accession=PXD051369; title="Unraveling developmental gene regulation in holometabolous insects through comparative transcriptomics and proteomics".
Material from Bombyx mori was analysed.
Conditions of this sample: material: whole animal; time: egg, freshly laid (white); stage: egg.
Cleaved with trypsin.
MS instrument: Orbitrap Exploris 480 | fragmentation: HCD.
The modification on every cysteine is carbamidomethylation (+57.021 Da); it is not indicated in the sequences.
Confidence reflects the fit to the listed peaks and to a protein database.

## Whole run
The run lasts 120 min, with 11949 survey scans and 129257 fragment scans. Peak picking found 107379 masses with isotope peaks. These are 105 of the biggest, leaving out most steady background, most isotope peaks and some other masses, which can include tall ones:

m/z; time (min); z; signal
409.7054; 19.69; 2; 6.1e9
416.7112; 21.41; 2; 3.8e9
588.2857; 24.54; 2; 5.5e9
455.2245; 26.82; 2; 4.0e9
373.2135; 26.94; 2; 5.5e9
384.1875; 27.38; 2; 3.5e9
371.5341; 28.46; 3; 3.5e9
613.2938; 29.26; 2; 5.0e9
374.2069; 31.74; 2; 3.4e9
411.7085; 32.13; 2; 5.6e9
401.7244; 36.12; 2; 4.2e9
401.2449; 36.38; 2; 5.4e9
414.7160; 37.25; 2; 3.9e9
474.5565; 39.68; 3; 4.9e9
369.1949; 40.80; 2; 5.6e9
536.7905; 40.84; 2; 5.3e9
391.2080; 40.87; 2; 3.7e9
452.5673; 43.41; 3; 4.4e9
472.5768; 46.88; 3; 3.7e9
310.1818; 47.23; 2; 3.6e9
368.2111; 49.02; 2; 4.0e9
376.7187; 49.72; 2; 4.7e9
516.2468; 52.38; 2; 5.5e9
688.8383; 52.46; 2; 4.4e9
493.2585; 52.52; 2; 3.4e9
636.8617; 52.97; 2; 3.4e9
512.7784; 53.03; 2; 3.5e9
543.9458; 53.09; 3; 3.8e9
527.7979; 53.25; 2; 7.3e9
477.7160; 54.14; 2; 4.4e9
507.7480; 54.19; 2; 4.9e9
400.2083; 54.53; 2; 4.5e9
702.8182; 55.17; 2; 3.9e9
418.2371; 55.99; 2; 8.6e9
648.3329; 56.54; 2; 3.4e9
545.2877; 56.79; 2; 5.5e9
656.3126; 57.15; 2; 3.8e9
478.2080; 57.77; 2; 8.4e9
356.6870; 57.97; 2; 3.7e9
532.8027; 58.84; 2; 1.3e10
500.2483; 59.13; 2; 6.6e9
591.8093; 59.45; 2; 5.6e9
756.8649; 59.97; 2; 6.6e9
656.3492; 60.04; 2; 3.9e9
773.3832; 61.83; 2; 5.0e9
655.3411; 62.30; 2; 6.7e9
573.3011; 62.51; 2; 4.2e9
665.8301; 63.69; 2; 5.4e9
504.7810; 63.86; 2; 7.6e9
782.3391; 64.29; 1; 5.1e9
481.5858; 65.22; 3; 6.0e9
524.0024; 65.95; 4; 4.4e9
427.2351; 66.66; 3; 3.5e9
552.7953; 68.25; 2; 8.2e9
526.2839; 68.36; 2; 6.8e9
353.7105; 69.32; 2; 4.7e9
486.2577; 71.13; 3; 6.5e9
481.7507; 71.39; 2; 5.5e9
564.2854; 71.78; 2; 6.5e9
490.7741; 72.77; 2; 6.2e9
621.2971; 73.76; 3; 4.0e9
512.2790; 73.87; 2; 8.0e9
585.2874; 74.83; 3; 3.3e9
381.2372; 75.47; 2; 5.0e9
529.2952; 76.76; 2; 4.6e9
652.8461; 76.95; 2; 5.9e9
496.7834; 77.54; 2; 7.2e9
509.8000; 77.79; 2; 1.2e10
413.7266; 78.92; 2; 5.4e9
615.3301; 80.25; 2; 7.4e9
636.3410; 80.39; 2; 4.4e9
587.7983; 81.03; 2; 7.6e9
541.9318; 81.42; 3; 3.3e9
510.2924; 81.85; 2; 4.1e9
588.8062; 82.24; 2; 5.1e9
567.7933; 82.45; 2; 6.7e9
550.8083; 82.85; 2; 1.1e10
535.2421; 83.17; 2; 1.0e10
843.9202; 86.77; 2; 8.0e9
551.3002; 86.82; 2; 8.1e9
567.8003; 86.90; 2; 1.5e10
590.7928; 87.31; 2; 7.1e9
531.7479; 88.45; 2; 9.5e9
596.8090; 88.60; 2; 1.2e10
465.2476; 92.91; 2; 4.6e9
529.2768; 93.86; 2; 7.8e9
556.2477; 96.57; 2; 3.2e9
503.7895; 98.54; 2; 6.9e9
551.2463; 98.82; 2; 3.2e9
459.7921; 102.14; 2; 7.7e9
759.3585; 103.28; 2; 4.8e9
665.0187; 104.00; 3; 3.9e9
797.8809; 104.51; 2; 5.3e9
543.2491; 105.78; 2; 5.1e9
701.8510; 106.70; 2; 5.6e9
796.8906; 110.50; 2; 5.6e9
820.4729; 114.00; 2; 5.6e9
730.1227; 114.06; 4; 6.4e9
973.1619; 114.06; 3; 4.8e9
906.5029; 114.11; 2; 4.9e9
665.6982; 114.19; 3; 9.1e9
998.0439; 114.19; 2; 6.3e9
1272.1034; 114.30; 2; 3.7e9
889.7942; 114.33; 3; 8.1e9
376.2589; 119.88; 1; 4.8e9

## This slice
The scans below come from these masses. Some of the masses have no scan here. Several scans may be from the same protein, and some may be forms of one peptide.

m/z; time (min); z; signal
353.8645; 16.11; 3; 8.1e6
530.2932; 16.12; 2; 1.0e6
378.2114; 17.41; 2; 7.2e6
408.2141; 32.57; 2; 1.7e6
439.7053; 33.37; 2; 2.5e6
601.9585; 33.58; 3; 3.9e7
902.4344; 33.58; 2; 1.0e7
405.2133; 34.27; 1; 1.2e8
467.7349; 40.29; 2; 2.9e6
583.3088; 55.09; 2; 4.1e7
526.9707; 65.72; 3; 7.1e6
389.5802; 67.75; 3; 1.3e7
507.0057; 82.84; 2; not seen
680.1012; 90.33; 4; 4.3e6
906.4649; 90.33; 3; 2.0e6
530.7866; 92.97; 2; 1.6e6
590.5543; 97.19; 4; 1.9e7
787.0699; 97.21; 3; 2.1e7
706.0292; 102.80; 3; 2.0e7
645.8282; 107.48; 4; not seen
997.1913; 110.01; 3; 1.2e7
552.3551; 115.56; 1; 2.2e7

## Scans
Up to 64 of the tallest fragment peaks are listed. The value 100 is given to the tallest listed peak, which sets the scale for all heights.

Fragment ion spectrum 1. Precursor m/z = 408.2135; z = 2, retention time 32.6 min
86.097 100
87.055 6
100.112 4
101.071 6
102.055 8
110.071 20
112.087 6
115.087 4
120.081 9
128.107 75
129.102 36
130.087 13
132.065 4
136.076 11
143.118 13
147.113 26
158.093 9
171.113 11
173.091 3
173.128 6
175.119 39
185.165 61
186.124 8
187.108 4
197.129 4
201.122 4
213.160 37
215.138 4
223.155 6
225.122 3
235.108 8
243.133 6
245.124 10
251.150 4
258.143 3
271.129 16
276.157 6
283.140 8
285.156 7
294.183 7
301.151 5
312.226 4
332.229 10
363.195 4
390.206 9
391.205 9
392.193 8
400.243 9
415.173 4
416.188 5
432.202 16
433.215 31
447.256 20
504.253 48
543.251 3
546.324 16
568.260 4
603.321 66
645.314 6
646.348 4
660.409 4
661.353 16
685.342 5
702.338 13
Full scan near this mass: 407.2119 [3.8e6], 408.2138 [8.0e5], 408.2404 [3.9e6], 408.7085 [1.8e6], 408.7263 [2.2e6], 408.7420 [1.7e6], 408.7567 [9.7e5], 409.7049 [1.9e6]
Ions assigned: 175.119 y1 +R, 432.202 y3 +PC, 645.314 y5 +NV, 702.338 y6 +G, 171.113 b2 +LG, 285.156 b3 +N, 158.093 y1-NH3, 415.173 y3-NH3, 143.118 a2, 86.097 imm. L/I, 87.055 imm. N, 112.087 imm. R-NH3
Call: LGNVPCR
Probability: 0.45

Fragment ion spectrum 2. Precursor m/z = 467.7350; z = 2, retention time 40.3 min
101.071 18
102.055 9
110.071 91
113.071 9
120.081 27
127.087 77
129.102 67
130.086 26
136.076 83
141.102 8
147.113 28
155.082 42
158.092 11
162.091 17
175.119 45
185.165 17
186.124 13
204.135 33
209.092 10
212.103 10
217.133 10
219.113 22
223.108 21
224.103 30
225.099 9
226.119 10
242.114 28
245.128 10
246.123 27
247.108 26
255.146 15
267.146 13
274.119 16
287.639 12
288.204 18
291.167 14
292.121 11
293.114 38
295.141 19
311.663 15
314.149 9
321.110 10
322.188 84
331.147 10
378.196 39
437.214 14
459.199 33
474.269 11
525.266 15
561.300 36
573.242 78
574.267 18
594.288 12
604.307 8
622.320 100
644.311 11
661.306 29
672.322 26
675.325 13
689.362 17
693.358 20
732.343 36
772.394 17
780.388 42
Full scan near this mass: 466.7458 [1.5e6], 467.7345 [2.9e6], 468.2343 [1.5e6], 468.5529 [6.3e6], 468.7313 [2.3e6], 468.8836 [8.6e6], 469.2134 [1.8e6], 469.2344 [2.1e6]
Ions assigned: 147.113 y1 +K, 204.135 y2 +G, 291.167 y3 +S, 378.196 y4 +S, 525.266 y5 +F, 622.320 y6 +P, 311.663 y6 2+, 693.358 y7 +A, 780.388 y8 +S, 155.082 b2 +GP, 242.114 b3 +S, 644.311 b7, 129.102 y1-H2O, 130.086 y1-NH3, 186.124 y2-H2O, 604.307 y6-H2O, 224.103 b3-H2O, 295.141 b4-H2O, 127.087 a2, 120.081 imm. F
Call: GPSAPFSSGK
Probability: 0.99

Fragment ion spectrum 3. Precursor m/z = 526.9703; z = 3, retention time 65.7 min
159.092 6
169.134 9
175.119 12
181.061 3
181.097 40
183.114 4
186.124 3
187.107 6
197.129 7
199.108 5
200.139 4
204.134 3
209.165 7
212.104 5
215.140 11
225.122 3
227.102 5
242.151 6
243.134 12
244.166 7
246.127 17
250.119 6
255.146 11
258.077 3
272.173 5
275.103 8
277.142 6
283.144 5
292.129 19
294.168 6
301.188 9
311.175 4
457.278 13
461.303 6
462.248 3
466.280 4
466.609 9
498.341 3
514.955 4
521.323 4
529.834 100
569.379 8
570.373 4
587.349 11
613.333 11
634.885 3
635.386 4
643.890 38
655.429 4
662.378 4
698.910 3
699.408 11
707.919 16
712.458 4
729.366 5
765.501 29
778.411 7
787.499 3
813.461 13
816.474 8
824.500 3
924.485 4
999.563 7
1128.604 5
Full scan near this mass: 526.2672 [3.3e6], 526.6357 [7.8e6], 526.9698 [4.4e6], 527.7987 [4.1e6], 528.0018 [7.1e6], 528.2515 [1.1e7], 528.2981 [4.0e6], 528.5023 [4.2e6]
Ions assigned: 175.119 y1 +R, 272.173 y2 +P, 498.341 y4 +IL, 569.379 y5 +A, 765.501 y7 +PV, 461.303 y8 2+ +R, 529.834 y9 2+ +H, 587.349 y10 2+ +D, 643.890 y11 2+ +L, 707.919 y12 2+ +Q, 292.129 b2 +YQ, 255.146 y2-NH3, 521.323 y9-NH3 2+, 634.885 y11-H2O 2+, 698.910 y12-H2O 2+, 699.408 y12-NH3 2+, 275.103 b2-NH3, 169.134 PV-CO internal, 197.129 PV internal, 242.151 QL internal, 294.168 HR internal, 635.386 y11-H2O 2+ isotope
Call: YQLDHRPVAILPR as its M+1 isotope
Probability: 0.99

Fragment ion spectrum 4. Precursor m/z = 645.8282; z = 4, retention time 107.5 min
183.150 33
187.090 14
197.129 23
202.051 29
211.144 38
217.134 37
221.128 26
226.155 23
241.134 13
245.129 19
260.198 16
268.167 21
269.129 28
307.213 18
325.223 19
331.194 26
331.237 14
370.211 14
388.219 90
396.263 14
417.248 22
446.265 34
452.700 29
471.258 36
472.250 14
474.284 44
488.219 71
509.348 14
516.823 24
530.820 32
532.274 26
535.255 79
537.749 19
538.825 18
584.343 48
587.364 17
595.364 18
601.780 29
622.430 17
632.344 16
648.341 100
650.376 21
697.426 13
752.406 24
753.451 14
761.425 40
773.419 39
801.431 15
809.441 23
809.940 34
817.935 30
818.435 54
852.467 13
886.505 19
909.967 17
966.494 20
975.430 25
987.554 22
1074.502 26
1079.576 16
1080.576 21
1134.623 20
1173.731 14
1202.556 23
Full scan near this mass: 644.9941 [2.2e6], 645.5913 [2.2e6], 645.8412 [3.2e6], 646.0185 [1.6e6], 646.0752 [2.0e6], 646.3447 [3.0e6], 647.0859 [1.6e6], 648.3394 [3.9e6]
Ions assigned: 417.248 y3 +IER, 532.274 y4 +D, 773.419 y6 +QL, 886.505 y7 +L, 987.554 y8 +T, 1134.623 y9 +F, 452.700 b8 2+, 975.430 b9 +A, 488.219 b9 2+, 1074.502 b10 +V, 537.749 b10 2+, 1202.556 b11 +Q, 601.780 b11 2+, 632.344 y10-H2O 2+
Call: AQHHDVTDAVQPFFTLQLDIER
Probability: 0.90

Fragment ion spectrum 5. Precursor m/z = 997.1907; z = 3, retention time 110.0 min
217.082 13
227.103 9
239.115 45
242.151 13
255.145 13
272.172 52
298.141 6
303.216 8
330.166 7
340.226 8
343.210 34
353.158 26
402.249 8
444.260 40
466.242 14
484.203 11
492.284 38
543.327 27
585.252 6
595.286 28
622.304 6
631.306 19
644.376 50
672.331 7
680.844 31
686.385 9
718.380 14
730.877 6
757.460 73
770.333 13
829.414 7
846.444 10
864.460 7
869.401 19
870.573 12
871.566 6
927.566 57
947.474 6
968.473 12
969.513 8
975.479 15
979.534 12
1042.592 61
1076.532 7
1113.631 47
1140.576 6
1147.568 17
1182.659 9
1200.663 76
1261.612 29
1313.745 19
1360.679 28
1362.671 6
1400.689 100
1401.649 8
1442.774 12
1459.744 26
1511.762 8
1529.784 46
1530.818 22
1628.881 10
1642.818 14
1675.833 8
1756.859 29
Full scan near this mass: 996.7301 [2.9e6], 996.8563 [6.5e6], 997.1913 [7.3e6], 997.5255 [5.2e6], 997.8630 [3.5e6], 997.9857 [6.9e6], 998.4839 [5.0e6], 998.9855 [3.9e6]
Ions assigned: 272.172 y2 +PR, 343.210 y3 +A, 444.260 y4 +T, 543.327 y5 +V, 644.376 y6 +T, 757.460 y7 +L, 927.566 y9 +GI, 1042.592 y10 +D, 1113.631 y11 +A, 1200.663 y12 +S, 1313.745 y13 +L, 1628.881 y16 +VSE, 492.284 b4, 718.380 b6 +PE, 846.444 b8 +GA, 975.479 b9 +E, 1076.532 b10 +T, 1147.568 b11 +A, 1261.612 b12 +N, 631.306 b12 2+, 1360.679 b13 +V, 680.844 b13 2+, 1459.744 b14 +V, 1675.833 b16 +SE, 255.145 y2-NH3, 1182.659 y12-H2O, 829.414 b8-NH3, 622.304 b12-H2O 2+, 672.331 b13-NH3 2+, 217.082 SE internal, 227.103 PE internal, 330.166 SEL internal, 484.203 PEGAE internal, 585.252 PEGAET internal
Call: KYSLPEGAETANVVSELSADGILTVTAPR as its M+1 isotope
Probability: 0.99

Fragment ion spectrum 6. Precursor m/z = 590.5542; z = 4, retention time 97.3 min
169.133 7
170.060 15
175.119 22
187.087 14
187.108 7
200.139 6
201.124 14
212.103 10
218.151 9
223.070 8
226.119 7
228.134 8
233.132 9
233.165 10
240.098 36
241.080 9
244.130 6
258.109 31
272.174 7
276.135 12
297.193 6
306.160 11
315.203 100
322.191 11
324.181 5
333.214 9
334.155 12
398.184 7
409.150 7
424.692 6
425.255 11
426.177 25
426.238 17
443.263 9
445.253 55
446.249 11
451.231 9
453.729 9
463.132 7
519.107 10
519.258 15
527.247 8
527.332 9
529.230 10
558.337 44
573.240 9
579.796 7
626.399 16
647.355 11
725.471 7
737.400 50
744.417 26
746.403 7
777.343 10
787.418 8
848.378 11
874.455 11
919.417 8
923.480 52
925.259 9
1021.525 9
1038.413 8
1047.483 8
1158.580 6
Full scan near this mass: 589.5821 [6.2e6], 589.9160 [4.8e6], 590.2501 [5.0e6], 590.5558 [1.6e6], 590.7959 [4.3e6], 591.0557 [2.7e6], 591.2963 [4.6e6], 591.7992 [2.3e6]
Ions assigned: 333.214 y3 +SVK, 787.418 y7, 874.455 y8 +S, 1021.525 y9 +F, 1158.580 y10 +H, 579.796 y10 2+, 244.130 b2 +DK, 519.258 b4 +FQ, 315.203 y3-H2O, 226.119 b2-H2O
Call: DKFQINLDVQHFSPDEISVK
Probability: 0.90

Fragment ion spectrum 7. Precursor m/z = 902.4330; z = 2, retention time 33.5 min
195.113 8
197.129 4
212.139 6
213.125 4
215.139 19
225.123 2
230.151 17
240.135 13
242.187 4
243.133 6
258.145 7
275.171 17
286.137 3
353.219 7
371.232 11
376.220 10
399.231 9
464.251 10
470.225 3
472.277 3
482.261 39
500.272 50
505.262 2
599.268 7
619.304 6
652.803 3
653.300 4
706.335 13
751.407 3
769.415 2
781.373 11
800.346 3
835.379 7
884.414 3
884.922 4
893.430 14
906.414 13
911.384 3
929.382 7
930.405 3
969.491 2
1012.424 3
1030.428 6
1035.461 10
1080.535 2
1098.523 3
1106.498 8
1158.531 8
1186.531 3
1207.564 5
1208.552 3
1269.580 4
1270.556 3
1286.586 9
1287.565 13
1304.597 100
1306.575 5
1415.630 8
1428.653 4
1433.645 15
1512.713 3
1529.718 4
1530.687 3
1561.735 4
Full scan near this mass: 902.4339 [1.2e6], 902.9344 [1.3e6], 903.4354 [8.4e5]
Ions assigned: 275.171 y2 +KQ, 376.220 y3 +T, 505.262 y4 +E, 619.304 y5 +N, 706.335 y6 +S, 835.379 y7 +E, 906.414 y8 +A, 1035.461 y9 +E, 1106.498 y10 +A, 1304.597 y12 +PT, 652.803 y12 2+, 1433.645 y13 +E, 1561.735 y14 +K, 781.373 y14 2+, 243.133 b2 +EI, 371.232 b3 +K, 500.272 b4 +E, 769.415 b7 +PTA, 969.491 b9 +EA, 1098.523 b10 +E, 1428.653 b13 +SNE, 258.145 y2-NH3, 1286.586 y12-H2O, 1287.565 y12-NH3, 1415.630 y13-H2O, 225.123 b2-H2O, 353.219 b3-H2O, 482.261 b4-H2O, 751.407 b7-H2O, 1080.535 b10-H2O, 215.139 a2, 472.277 a4, 893.430 parent-H2O 2+, 212.139 TK-H2O internal, 230.151 TK internal, 242.187 IK internal, 470.225 PTAEA internal, 599.268 PTAEAE internal, 653.300 y12 2+ isotope
Call: EIKEPTAEAESNETKQ
Probability: 0.75

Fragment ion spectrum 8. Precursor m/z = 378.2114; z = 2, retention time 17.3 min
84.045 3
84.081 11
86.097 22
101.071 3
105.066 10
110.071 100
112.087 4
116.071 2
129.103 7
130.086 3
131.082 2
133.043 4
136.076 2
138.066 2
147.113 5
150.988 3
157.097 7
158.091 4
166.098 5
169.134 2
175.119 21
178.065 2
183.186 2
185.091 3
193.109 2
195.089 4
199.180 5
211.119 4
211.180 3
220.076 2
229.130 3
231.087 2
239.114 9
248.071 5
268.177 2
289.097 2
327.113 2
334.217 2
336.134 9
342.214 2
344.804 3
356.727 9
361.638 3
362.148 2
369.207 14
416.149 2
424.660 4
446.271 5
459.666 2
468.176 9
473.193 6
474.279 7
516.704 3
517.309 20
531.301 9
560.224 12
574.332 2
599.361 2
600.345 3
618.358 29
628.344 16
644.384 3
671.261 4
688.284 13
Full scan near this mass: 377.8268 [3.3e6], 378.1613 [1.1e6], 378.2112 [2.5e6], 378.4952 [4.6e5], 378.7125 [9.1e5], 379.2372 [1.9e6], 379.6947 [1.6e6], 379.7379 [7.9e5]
Ions assigned: 175.119 y1 +R, 446.271 y4 +SLA, 517.309 y5 +A, 618.358 y6 +T, 239.114 b2 +HT, 158.091 y1-NH3, 229.130 y2-NH3, 342.214 y3-NH3, 600.345 y6-H2O, 211.119 a2, 369.207 parent-H2O 2+, 86.097 imm. L/I, 110.071 imm. H, 112.087 imm. R-NH3
Call: HTASLAR
Probability: 0.70

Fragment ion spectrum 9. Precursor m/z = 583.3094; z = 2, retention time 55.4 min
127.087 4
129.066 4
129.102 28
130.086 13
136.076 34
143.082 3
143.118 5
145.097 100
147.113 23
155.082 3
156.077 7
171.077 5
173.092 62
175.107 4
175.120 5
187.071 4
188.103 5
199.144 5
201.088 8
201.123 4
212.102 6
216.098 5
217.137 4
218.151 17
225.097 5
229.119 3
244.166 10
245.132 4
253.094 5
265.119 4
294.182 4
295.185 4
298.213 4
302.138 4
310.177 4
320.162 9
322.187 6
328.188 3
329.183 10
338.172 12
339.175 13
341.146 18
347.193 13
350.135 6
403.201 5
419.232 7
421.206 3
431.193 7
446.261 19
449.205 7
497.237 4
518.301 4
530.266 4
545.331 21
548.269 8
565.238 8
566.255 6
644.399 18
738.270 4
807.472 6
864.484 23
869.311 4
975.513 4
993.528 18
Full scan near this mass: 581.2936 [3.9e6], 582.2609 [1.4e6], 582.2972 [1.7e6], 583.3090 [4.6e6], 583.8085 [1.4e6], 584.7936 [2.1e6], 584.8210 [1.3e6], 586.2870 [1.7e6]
Ions assigned: 147.113 y1 +K, 218.151 y2 +A, 347.193 y3 +E, 446.261 y4 +V, 545.331 y5 +V, 644.399 y6 +V, 864.484 y8 +GY, 993.528 y9 +E, 173.092 b2 +TA, 302.138 b3 +E, 129.102 y1-H2O, 130.086 y1-NH3, 201.123 y2-NH3, 329.183 y3-H2O, 975.513 y9-H2O, 155.082 b2-H2O, 341.146 b4-H2O, 145.097 a2, 187.071 EG internal, 199.144 VV internal, 201.088 AE internal, 229.119 VE internal, 298.213 VVV internal, 310.177 VVE-H2O internal, 320.162 GYV internal, 328.188 VVE internal, 350.135 EGY internal, 419.232 GYVV internal, 449.205 EGYV internal, 136.076 imm. Y
Call: TAEGYVVVEAK
Probability: 0.99

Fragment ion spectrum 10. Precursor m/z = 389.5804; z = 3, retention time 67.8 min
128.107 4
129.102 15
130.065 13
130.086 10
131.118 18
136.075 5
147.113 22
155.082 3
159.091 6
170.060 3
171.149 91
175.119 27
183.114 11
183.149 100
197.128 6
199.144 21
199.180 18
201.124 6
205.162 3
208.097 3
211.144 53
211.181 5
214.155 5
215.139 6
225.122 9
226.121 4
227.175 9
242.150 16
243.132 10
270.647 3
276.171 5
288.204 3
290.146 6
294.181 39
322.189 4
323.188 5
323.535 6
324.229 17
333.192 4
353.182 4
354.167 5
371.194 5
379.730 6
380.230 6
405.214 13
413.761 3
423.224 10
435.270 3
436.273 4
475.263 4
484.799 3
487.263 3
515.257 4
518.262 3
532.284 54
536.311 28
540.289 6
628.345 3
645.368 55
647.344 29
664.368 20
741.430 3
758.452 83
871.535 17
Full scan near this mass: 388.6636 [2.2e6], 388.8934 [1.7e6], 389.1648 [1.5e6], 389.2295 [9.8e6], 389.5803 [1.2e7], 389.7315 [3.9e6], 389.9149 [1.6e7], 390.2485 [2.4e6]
Ions assigned: 175.119 y1 +R, 758.452 y7, 379.730 y7 2+, 871.535 y8 +I, 436.273 y8 2+, 484.799 y9 2+ +P, 323.535 y9 3+, 199.144 b2 +VV, 741.430 y7-NH3, 171.149 a2
Call: VVPITKTGPVR
Probability: 0.40
Other candidates: PVLVLNKIDR 0.25

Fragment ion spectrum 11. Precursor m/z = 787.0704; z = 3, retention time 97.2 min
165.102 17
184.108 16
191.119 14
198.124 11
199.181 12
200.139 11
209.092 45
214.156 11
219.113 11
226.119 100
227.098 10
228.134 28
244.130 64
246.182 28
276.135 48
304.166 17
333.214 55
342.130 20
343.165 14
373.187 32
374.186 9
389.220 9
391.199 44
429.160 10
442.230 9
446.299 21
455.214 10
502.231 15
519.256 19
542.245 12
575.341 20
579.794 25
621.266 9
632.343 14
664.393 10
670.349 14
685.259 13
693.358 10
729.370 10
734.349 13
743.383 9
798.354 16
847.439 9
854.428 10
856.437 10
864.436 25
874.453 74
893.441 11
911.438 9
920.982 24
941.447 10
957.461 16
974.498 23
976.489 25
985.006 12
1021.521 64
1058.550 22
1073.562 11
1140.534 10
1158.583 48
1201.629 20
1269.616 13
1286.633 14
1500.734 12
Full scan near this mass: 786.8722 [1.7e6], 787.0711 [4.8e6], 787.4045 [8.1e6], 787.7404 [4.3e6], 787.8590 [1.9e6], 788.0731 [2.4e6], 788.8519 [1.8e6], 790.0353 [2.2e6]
The same neutral mass as scan 6, at another charge and at about the same time. Recurring here: scan 6's b2, b4, y3, y8, y9, y10 and y10 2+.
Ions assigned: 246.182 y2 +VK, 333.214 y3 +S, 446.299 y4 +I, 575.341 y5 +E, 874.453 y8 +SPD, 1021.521 y9 +F, 1158.583 y10 +H, 579.794 y10 2+, 1286.633 y11 +Q, 693.358 y12 2+ +V, 1500.734 y13 +D, 864.436 y15 2+ +NL, 920.982 y16 2+ +I, 985.006 y17 2+ +Q, 1058.550 y18 2+ +F, 244.130 b2 +DK, 391.199 b3 +F, 519.256 b4 +Q, 632.343 b5 +I, 974.498 b8 +NLD, 1073.562 b9 +V, 1201.629 b10 +Q, 743.383 b12 2+ +HF, 957.461 b16 2+, 856.437 y8-H2O, 1269.616 y11-NH3, 976.489 y17-NH3 2+, 226.119 b2-H2O, 373.187 b3-H2O, 502.231 b4-NH3, 200.139 IN-CO internal, 228.134 IN internal, 276.135 FQ internal, 342.130 PDE internal, 343.165 NLD internal, 389.220 FQI internal, 429.160 SPDE internal, 442.230 NLDV internal, 455.214 PDEI internal, 542.245 PDEIS internal
Call: DKFQINLDVQHFSPDEISVK
Probability: 0.99

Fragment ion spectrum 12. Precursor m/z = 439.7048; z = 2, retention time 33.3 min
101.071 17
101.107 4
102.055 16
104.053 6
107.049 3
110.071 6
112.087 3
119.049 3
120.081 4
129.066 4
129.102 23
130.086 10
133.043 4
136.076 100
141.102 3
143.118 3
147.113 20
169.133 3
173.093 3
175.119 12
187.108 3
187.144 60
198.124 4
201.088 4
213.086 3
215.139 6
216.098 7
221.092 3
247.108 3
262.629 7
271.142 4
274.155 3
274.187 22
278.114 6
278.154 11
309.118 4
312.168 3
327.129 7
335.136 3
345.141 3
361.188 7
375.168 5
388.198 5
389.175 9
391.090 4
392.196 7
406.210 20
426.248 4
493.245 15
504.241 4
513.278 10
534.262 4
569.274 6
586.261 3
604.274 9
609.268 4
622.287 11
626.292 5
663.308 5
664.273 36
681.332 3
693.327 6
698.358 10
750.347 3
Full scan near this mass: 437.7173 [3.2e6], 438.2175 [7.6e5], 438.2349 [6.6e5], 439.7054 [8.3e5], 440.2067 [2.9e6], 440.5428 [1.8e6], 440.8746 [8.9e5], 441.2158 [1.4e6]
Ions assigned: 175.119 y1 +R, 274.187 y2 +V, 504.241 y4 +DD, 664.273 y5 +C, 215.139 b2 +TI, 375.168 b3 +C, 187.144 a2, 391.090 CDD internal, 112.087 imm. R-NH3, 133.043 imm. C(cam)
Call: TICDDVR
Probability: 0.80
Other candidates: QQEQM[+15.9949]AK 0.05
Looks chimeric with: KYNYGAETNMK [z=3] - 147.113 y1, 278.154 y2, 392.196 y3, 406.210 b3, 493.245 y4, 569.274 b4, 622.287 y5, 626.292 b5, 693.327 y6, 750.347 y7

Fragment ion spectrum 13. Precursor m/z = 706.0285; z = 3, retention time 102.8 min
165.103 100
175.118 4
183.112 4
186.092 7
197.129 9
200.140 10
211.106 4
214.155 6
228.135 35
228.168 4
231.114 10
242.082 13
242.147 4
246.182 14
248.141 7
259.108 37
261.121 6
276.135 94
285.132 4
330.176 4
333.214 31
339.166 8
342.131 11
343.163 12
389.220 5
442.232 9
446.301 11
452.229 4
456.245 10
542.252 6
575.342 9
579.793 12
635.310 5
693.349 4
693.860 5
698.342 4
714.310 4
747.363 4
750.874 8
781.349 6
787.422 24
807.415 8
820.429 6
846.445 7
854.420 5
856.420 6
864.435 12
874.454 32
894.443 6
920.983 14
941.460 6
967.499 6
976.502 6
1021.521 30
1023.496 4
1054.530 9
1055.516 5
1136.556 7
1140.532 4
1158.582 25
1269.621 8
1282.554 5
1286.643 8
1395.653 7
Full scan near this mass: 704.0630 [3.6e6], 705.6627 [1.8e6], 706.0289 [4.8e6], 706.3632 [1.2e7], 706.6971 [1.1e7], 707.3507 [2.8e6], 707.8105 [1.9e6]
Compared with scan 6, this peptide measures about 243.12 Da lighter. Shared peaks include scan 6's y3, y7, y8, y9, y10 and y10 2+. Moved by the same mass: that scan's b4 to 276.135 (b2 here).
Ions assigned: 246.182 y2 +VK, 333.214 y3 +S, 446.301 y4 +I, 575.342 y5 +E, 787.422 y7 +PD, 874.454 y8 +S, 1021.521 y9 +F, 1158.582 y10 +H, 579.793 y10 2+, 1286.643 y11 +Q, 750.874 y13 2+ +DV, 807.415 y14 2+ +L, 864.435 y15 2+ +N, 920.983 y16 2+ +I, 276.135 b2 +FQ, 389.220 b3 +I, 1269.621 y11-NH3, 635.310 y11-NH3 2+, 976.502 y17-NH3 2+, 259.108 b2-NH3, 248.141 a2, 200.140 IN-CO internal, 228.135 IN internal, 342.131 PDE internal, 343.163 NLD internal, 442.232 NLDV internal, 456.245 INLD internal
Call: FQINLDVQHFSPDEISVK
Probability: 0.99

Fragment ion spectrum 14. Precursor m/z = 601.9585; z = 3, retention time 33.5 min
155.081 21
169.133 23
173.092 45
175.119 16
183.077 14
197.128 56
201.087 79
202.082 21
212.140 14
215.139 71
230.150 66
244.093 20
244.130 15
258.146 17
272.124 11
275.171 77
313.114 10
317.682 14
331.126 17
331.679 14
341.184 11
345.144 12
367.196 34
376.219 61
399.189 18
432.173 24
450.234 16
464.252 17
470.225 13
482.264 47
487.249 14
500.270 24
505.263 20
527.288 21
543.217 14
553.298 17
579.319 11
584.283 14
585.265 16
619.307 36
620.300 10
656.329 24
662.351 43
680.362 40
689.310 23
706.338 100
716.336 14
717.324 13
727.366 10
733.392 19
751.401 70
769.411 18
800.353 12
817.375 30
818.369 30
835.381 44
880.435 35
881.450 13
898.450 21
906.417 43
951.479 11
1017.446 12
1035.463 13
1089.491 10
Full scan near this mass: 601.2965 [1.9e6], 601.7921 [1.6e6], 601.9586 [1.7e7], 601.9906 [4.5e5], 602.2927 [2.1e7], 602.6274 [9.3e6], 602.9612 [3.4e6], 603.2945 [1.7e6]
Ions assigned: 275.171 y2 +KQ, 376.219 y3 +T, 505.263 y4 +E, 619.307 y5 +N, 706.338 y6 +S, 835.381 y7 +E, 906.417 y8 +A, 1035.463 y9 +E, 717.324 y13 2+, 500.270 b4, 769.411 b7 +PTA, 898.450 b8 +E, 258.146 y2-NH3, 487.249 y4-H2O, 244.130 y4-H2O 2+, 689.310 y6-NH3, 817.375 y7-H2O, 1017.446 y9-H2O, 482.264 b4-H2O, 579.319 b5-H2O, 680.362 b6-H2O, 751.401 b7-H2O, 880.435 b8-H2O, 951.479 b9-H2O, 584.283 b11-H2O 2+, 215.139 a2, 155.081 TA-H2O internal, 173.092 TA internal, 183.077 AE-H2O internal, 201.087 AE internal, 202.082 SN internal, 212.140 TK-H2O internal, 230.150 TK internal, 244.093 NE internal, 272.124 AEA internal, 313.114 ESN-H2O internal, 331.126 ESN internal, 345.144 NET internal, 399.189 EPTA internal, 432.173 SNET internal, 470.225 PTAEA internal
Call: EIKEPTAEAESNETKQ
Probability: 0.75

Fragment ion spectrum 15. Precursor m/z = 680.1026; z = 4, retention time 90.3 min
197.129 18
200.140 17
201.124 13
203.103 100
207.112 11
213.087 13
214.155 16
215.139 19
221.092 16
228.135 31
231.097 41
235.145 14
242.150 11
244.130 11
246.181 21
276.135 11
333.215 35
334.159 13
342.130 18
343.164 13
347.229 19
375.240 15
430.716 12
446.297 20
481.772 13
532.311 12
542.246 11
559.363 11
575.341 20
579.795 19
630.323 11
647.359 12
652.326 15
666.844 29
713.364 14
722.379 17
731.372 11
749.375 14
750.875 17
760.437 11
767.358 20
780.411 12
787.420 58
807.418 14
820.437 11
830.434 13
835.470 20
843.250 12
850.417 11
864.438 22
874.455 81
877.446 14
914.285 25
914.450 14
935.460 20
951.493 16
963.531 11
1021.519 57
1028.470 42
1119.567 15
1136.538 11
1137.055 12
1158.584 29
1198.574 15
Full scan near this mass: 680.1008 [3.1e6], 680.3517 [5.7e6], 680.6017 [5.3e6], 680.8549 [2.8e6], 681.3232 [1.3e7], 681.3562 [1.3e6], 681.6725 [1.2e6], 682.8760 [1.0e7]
Compared with scan 11, the neutral mass is about 358.19 Da heavier. Shared peaks include that scan's y3, y4, y5, y8, y9, y10, y10 2+ and y15 2+. Shifted by that mass, divided by the ion's charge: that scan's b3 to 749.375 (b6 here), b4 to 877.446 (b7 here), b16 2+ to 1136.538 (b19 2+ here).
Ions assigned: 246.181 y2 +VK, 333.215 y3 +S, 446.297 y4 +I, 575.341 y5 +E, 787.420 y7 +PD, 874.455 y8 +S, 1021.519 y9 +F, 1158.584 y10 +H, 579.795 y10 2+, 750.875 y13 2+ +DVQ, 807.418 y14 2+ +L, 864.438 y15 2+ +N, 231.097 b2 +TE, 749.375 b6, 877.446 b7 +Q, 666.844 b11 2+, 780.411 b13 2+ +VQ, 1136.538 b19 2+, 215.139 y4-NH3 2+, 213.087 b2-H2O, 731.372 b6-H2O, 430.716 b7-NH3 2+, 203.103 a2, 200.140 IN-CO internal, 201.124 IS internal, 214.155 QI-CO internal, 228.135 IN internal, 242.150 QI internal, 244.130 KD internal, 276.135 FQ internal, 342.130 PDE internal, 343.164 NLD internal, 542.246 PDEIS internal
Call: TEKDKFQINLDVQHFSPDEISVK
Probability: 0.99

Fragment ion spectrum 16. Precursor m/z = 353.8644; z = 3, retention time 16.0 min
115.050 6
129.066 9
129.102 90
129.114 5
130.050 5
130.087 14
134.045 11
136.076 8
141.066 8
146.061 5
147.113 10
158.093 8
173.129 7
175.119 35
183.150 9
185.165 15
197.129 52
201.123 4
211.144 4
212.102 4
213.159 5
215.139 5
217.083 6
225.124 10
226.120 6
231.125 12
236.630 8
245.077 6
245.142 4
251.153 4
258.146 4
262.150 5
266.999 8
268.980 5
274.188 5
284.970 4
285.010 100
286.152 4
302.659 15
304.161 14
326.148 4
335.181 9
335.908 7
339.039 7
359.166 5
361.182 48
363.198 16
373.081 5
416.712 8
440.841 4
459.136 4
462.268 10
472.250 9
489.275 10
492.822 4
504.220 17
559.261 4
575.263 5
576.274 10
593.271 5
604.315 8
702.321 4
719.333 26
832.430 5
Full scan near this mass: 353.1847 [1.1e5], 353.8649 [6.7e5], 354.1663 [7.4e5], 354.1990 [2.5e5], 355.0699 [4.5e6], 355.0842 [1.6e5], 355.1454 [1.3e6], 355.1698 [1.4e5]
Ions assigned: 175.119 y1 +R, 304.161 y2 +E, 361.182 y3 +G, 489.275 y4 +K, 245.142 y4 2+, 604.315 y5 +D, 302.659 y5 2+, 719.333 y6 +D, 832.430 y7 +I, 416.712 y7 2+, 158.093 y1-NH3, 286.152 y2-H2O, 472.250 y4-NH3, 236.630 y4-NH3 2+, 211.144 b2-NH3, 129.114 imm. R
Call: KVIDDKGER
Probability: 0.99

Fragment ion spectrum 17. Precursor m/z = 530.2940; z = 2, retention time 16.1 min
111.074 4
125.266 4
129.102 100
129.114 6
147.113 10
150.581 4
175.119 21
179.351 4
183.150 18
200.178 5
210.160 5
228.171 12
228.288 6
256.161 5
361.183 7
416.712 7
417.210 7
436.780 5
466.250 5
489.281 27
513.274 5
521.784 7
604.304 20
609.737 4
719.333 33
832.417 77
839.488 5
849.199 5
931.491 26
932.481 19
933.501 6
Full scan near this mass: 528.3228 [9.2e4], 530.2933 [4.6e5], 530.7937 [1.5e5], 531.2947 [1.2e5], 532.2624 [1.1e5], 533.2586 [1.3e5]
Same neutral mass as scan 16, in a different charge state and at about the same time. Recurring here: scan 16's y1, y3, y4, y5, y6, y7 and y7 2+.
Ions assigned: 175.119 y1 +R, 361.183 y3 +GE, 489.281 y4 +K, 604.304 y5 +D, 719.333 y6 +D, 832.417 y7 +I, 416.712 y7 2+, 931.491 y8 +V, 466.250 y8 2+, 228.171 b2 +KV, 210.160 b2-H2O, 200.178 a2, 521.784 parent-NH3 2+, 129.114 imm. R, 417.210 y7 2+ isotope
Call: KVIDDKGER
Probability: 0.99

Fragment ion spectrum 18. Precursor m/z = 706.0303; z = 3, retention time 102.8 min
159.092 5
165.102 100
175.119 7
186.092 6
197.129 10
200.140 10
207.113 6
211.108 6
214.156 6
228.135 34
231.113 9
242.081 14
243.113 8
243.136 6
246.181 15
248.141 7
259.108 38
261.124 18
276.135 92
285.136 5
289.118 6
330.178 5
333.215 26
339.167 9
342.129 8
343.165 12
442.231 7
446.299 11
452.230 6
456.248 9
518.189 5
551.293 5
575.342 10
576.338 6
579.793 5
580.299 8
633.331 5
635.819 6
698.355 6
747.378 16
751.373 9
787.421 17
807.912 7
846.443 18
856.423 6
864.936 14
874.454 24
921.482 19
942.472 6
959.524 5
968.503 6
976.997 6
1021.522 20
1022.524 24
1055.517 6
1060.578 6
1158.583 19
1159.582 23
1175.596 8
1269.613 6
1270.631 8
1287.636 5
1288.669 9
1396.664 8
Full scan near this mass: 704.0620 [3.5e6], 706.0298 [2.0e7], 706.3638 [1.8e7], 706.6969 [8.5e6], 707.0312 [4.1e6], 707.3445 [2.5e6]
Same precursor as scan 13 and at about the same time. Shared peaks include that scan's y3, y4, y5, y7, y8, y9, y10 and y10 2+.
Ions assigned: 246.181 y2 +VK, 333.215 y3 +S, 446.299 y4 +I, 575.342 y5 +E, 787.421 y7 +PD, 874.454 y8 +S, 1021.522 y9 +F, 1158.583 y10 +H, 579.793 y10 2+, 276.135 b2 +FQ, 1269.613 y11-NH3, 259.108 b2-NH3, 248.141 a2, 342.129 PDE internal, 442.231 NLDV internal, 456.248 INLD internal, 1022.524 y9 isotope, 1159.582 y10 isotope
Call: FQINLDVQHFSPDEISVK
Probability: 0.99

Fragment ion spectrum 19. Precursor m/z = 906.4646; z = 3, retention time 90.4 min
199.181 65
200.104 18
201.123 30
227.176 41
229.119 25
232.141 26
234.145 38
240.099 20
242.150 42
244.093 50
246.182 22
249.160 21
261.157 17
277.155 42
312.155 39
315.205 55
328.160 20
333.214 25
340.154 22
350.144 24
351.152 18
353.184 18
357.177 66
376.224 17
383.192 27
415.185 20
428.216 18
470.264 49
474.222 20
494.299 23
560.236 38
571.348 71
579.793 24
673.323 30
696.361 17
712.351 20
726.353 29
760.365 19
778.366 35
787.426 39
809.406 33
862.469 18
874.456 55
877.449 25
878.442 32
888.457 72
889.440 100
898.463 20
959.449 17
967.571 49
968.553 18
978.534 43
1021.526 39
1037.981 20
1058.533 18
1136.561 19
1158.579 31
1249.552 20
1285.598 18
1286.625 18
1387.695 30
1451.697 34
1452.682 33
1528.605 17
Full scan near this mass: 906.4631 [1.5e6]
Same neutral mass as scan 15, in a different charge state and at about the same time. The peaks in common include that scan's b19 2+, y2, y3, y7, y8, y9, y10 and y10 2+.
Ions assigned: 246.182 y2 +VK, 333.214 y3 +S, 787.426 y7, 874.456 y8 +S, 1021.526 y9 +F, 1158.579 y10 +H, 579.793 y10 2+, 1286.625 y11 +Q, 1058.533 y18 2+, 474.222 b4, 877.449 b7 +KFQ, 1136.561 b19 2+, 315.205 y3-H2O
Call: TEKDKFQINLDVQHFSPDEISVK
Probability: 0.99

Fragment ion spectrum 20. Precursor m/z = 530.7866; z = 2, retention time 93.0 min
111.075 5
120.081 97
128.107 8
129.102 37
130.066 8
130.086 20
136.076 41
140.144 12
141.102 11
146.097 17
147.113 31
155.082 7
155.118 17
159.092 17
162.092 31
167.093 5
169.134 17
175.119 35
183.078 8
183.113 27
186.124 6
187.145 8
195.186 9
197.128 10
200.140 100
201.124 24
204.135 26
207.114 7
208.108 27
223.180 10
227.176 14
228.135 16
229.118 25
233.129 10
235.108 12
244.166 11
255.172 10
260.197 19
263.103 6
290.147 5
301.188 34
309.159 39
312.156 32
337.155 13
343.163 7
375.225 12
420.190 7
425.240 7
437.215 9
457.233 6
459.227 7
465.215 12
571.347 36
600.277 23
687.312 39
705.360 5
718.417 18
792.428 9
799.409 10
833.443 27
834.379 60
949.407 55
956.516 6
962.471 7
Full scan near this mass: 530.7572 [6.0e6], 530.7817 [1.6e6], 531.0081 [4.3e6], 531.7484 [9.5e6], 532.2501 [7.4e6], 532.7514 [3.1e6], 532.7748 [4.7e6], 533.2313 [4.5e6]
Ions assigned: 147.113 y1 +K, 260.197 y2 +L, 375.225 y3 +D, 571.347 y5 +PV, 718.417 y6 +F, 833.443 y7 +D, 228.135 b2 +NI, 343.163 b3 +D, 129.102 y1-H2O, 130.086 y1-NH3, 200.140 a2, 312.156 PVD internal, 425.240 PVDL internal, 459.227 DFPV internal, 120.081 imm. F
Call: NIDFPVDLK
Probability: 0.99
Looks chimeric with: IDFSYFDR [z=2] - 175.119 y1, 229.118 b2, 290.147 y2, 437.215 y3, 600.277 y4, 687.312 y5, 834.379 y6, 949.407 y7

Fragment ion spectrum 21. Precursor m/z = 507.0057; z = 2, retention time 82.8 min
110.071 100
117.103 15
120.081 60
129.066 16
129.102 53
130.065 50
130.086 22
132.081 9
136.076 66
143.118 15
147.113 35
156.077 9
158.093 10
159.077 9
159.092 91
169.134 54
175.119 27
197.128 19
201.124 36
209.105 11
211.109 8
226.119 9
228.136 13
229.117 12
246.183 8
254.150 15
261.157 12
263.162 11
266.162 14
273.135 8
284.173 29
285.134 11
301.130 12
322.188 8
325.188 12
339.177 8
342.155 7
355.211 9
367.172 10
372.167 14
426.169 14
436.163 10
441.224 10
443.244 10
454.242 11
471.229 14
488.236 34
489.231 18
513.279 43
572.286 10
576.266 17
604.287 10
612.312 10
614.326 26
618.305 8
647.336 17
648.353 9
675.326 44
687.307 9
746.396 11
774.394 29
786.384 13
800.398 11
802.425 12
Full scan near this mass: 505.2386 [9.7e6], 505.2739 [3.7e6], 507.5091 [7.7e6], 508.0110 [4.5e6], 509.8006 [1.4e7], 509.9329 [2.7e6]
Ions assigned: nothing assigned
Call: no reliable match

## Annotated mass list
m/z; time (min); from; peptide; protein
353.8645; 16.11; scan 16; KVIDDKGER; Hsp23.7
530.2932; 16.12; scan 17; KVIDDKGER; Hsp23.7
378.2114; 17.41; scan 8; HTASLAR (uncertain); Hsp23.7, if the peptide is right
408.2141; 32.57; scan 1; LGNVPCR (only a guess); Mocs2, if the peptide is right
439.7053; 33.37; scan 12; TICDDVR (uncertain); Mocs2, if the peptide is right
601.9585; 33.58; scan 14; EIKEPTAEAESNETKQ (uncertain); -
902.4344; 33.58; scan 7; EIKEPTAEAESNETKQ (uncertain); -
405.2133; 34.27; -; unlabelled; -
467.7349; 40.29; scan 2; GPSAPFSSGK; ubiquitinyl hydrolase 1 (A0A8R2R0C4)
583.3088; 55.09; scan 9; TAEGYVVVEAK; Hsp23.7
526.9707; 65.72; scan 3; YQLDHRPVAILPR as its M+1 isotope; ubiquitinyl hydrolase 1 (A0A8R2R0C4)
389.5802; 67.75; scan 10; VVPITKTGPVR (only a guess); Hsp23.7, if the peptide is right
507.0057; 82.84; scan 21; unlabelled; -
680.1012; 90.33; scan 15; TEKDKFQINLDVQHFSPDEISVK; Hsp23.7
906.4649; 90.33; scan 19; TEKDKFQINLDVQHFSPDEISVK; Hsp23.7
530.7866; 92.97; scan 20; NIDFPVDLK; ubiquitinyl hydrolase 1 (A0A8R2R0C4)
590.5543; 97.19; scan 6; DKFQINLDVQHFSPDEISVK; Hsp23.7
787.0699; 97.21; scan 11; DKFQINLDVQHFSPDEISVK; Hsp23.7
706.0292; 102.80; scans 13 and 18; FQINLDVQHFSPDEISVK; Hsp23.7
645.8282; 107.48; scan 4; AQHHDVTDAVQPFFTLQLDIER; ubiquitinyl hydrolase 1 (A0A8R2R0C4)
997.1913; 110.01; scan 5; KYSLPEGAETANVVSELSADGILTVTAPR as its M+1 isotope; Hsp23.7
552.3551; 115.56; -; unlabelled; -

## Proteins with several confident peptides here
- Scans 2, 3, 4 and 20: 4 peptides of ubiquitinyl hydrolase 1 (A0A8R2R0C4). These scans cover residues 430-439, 728-740, 944-965 and 1022-1030 of its 1123 residues.
- Scans 5, 6, 9, 11, 13, 15, 16, 17, 18 and 19: 6 peptides of Heat shock protein hsp23.7 (Hsp23.7, Q5R1P4). These scans cover residues 85-118 and 136-173 of its 209 residues. Scans 8 and 10 may belong here too.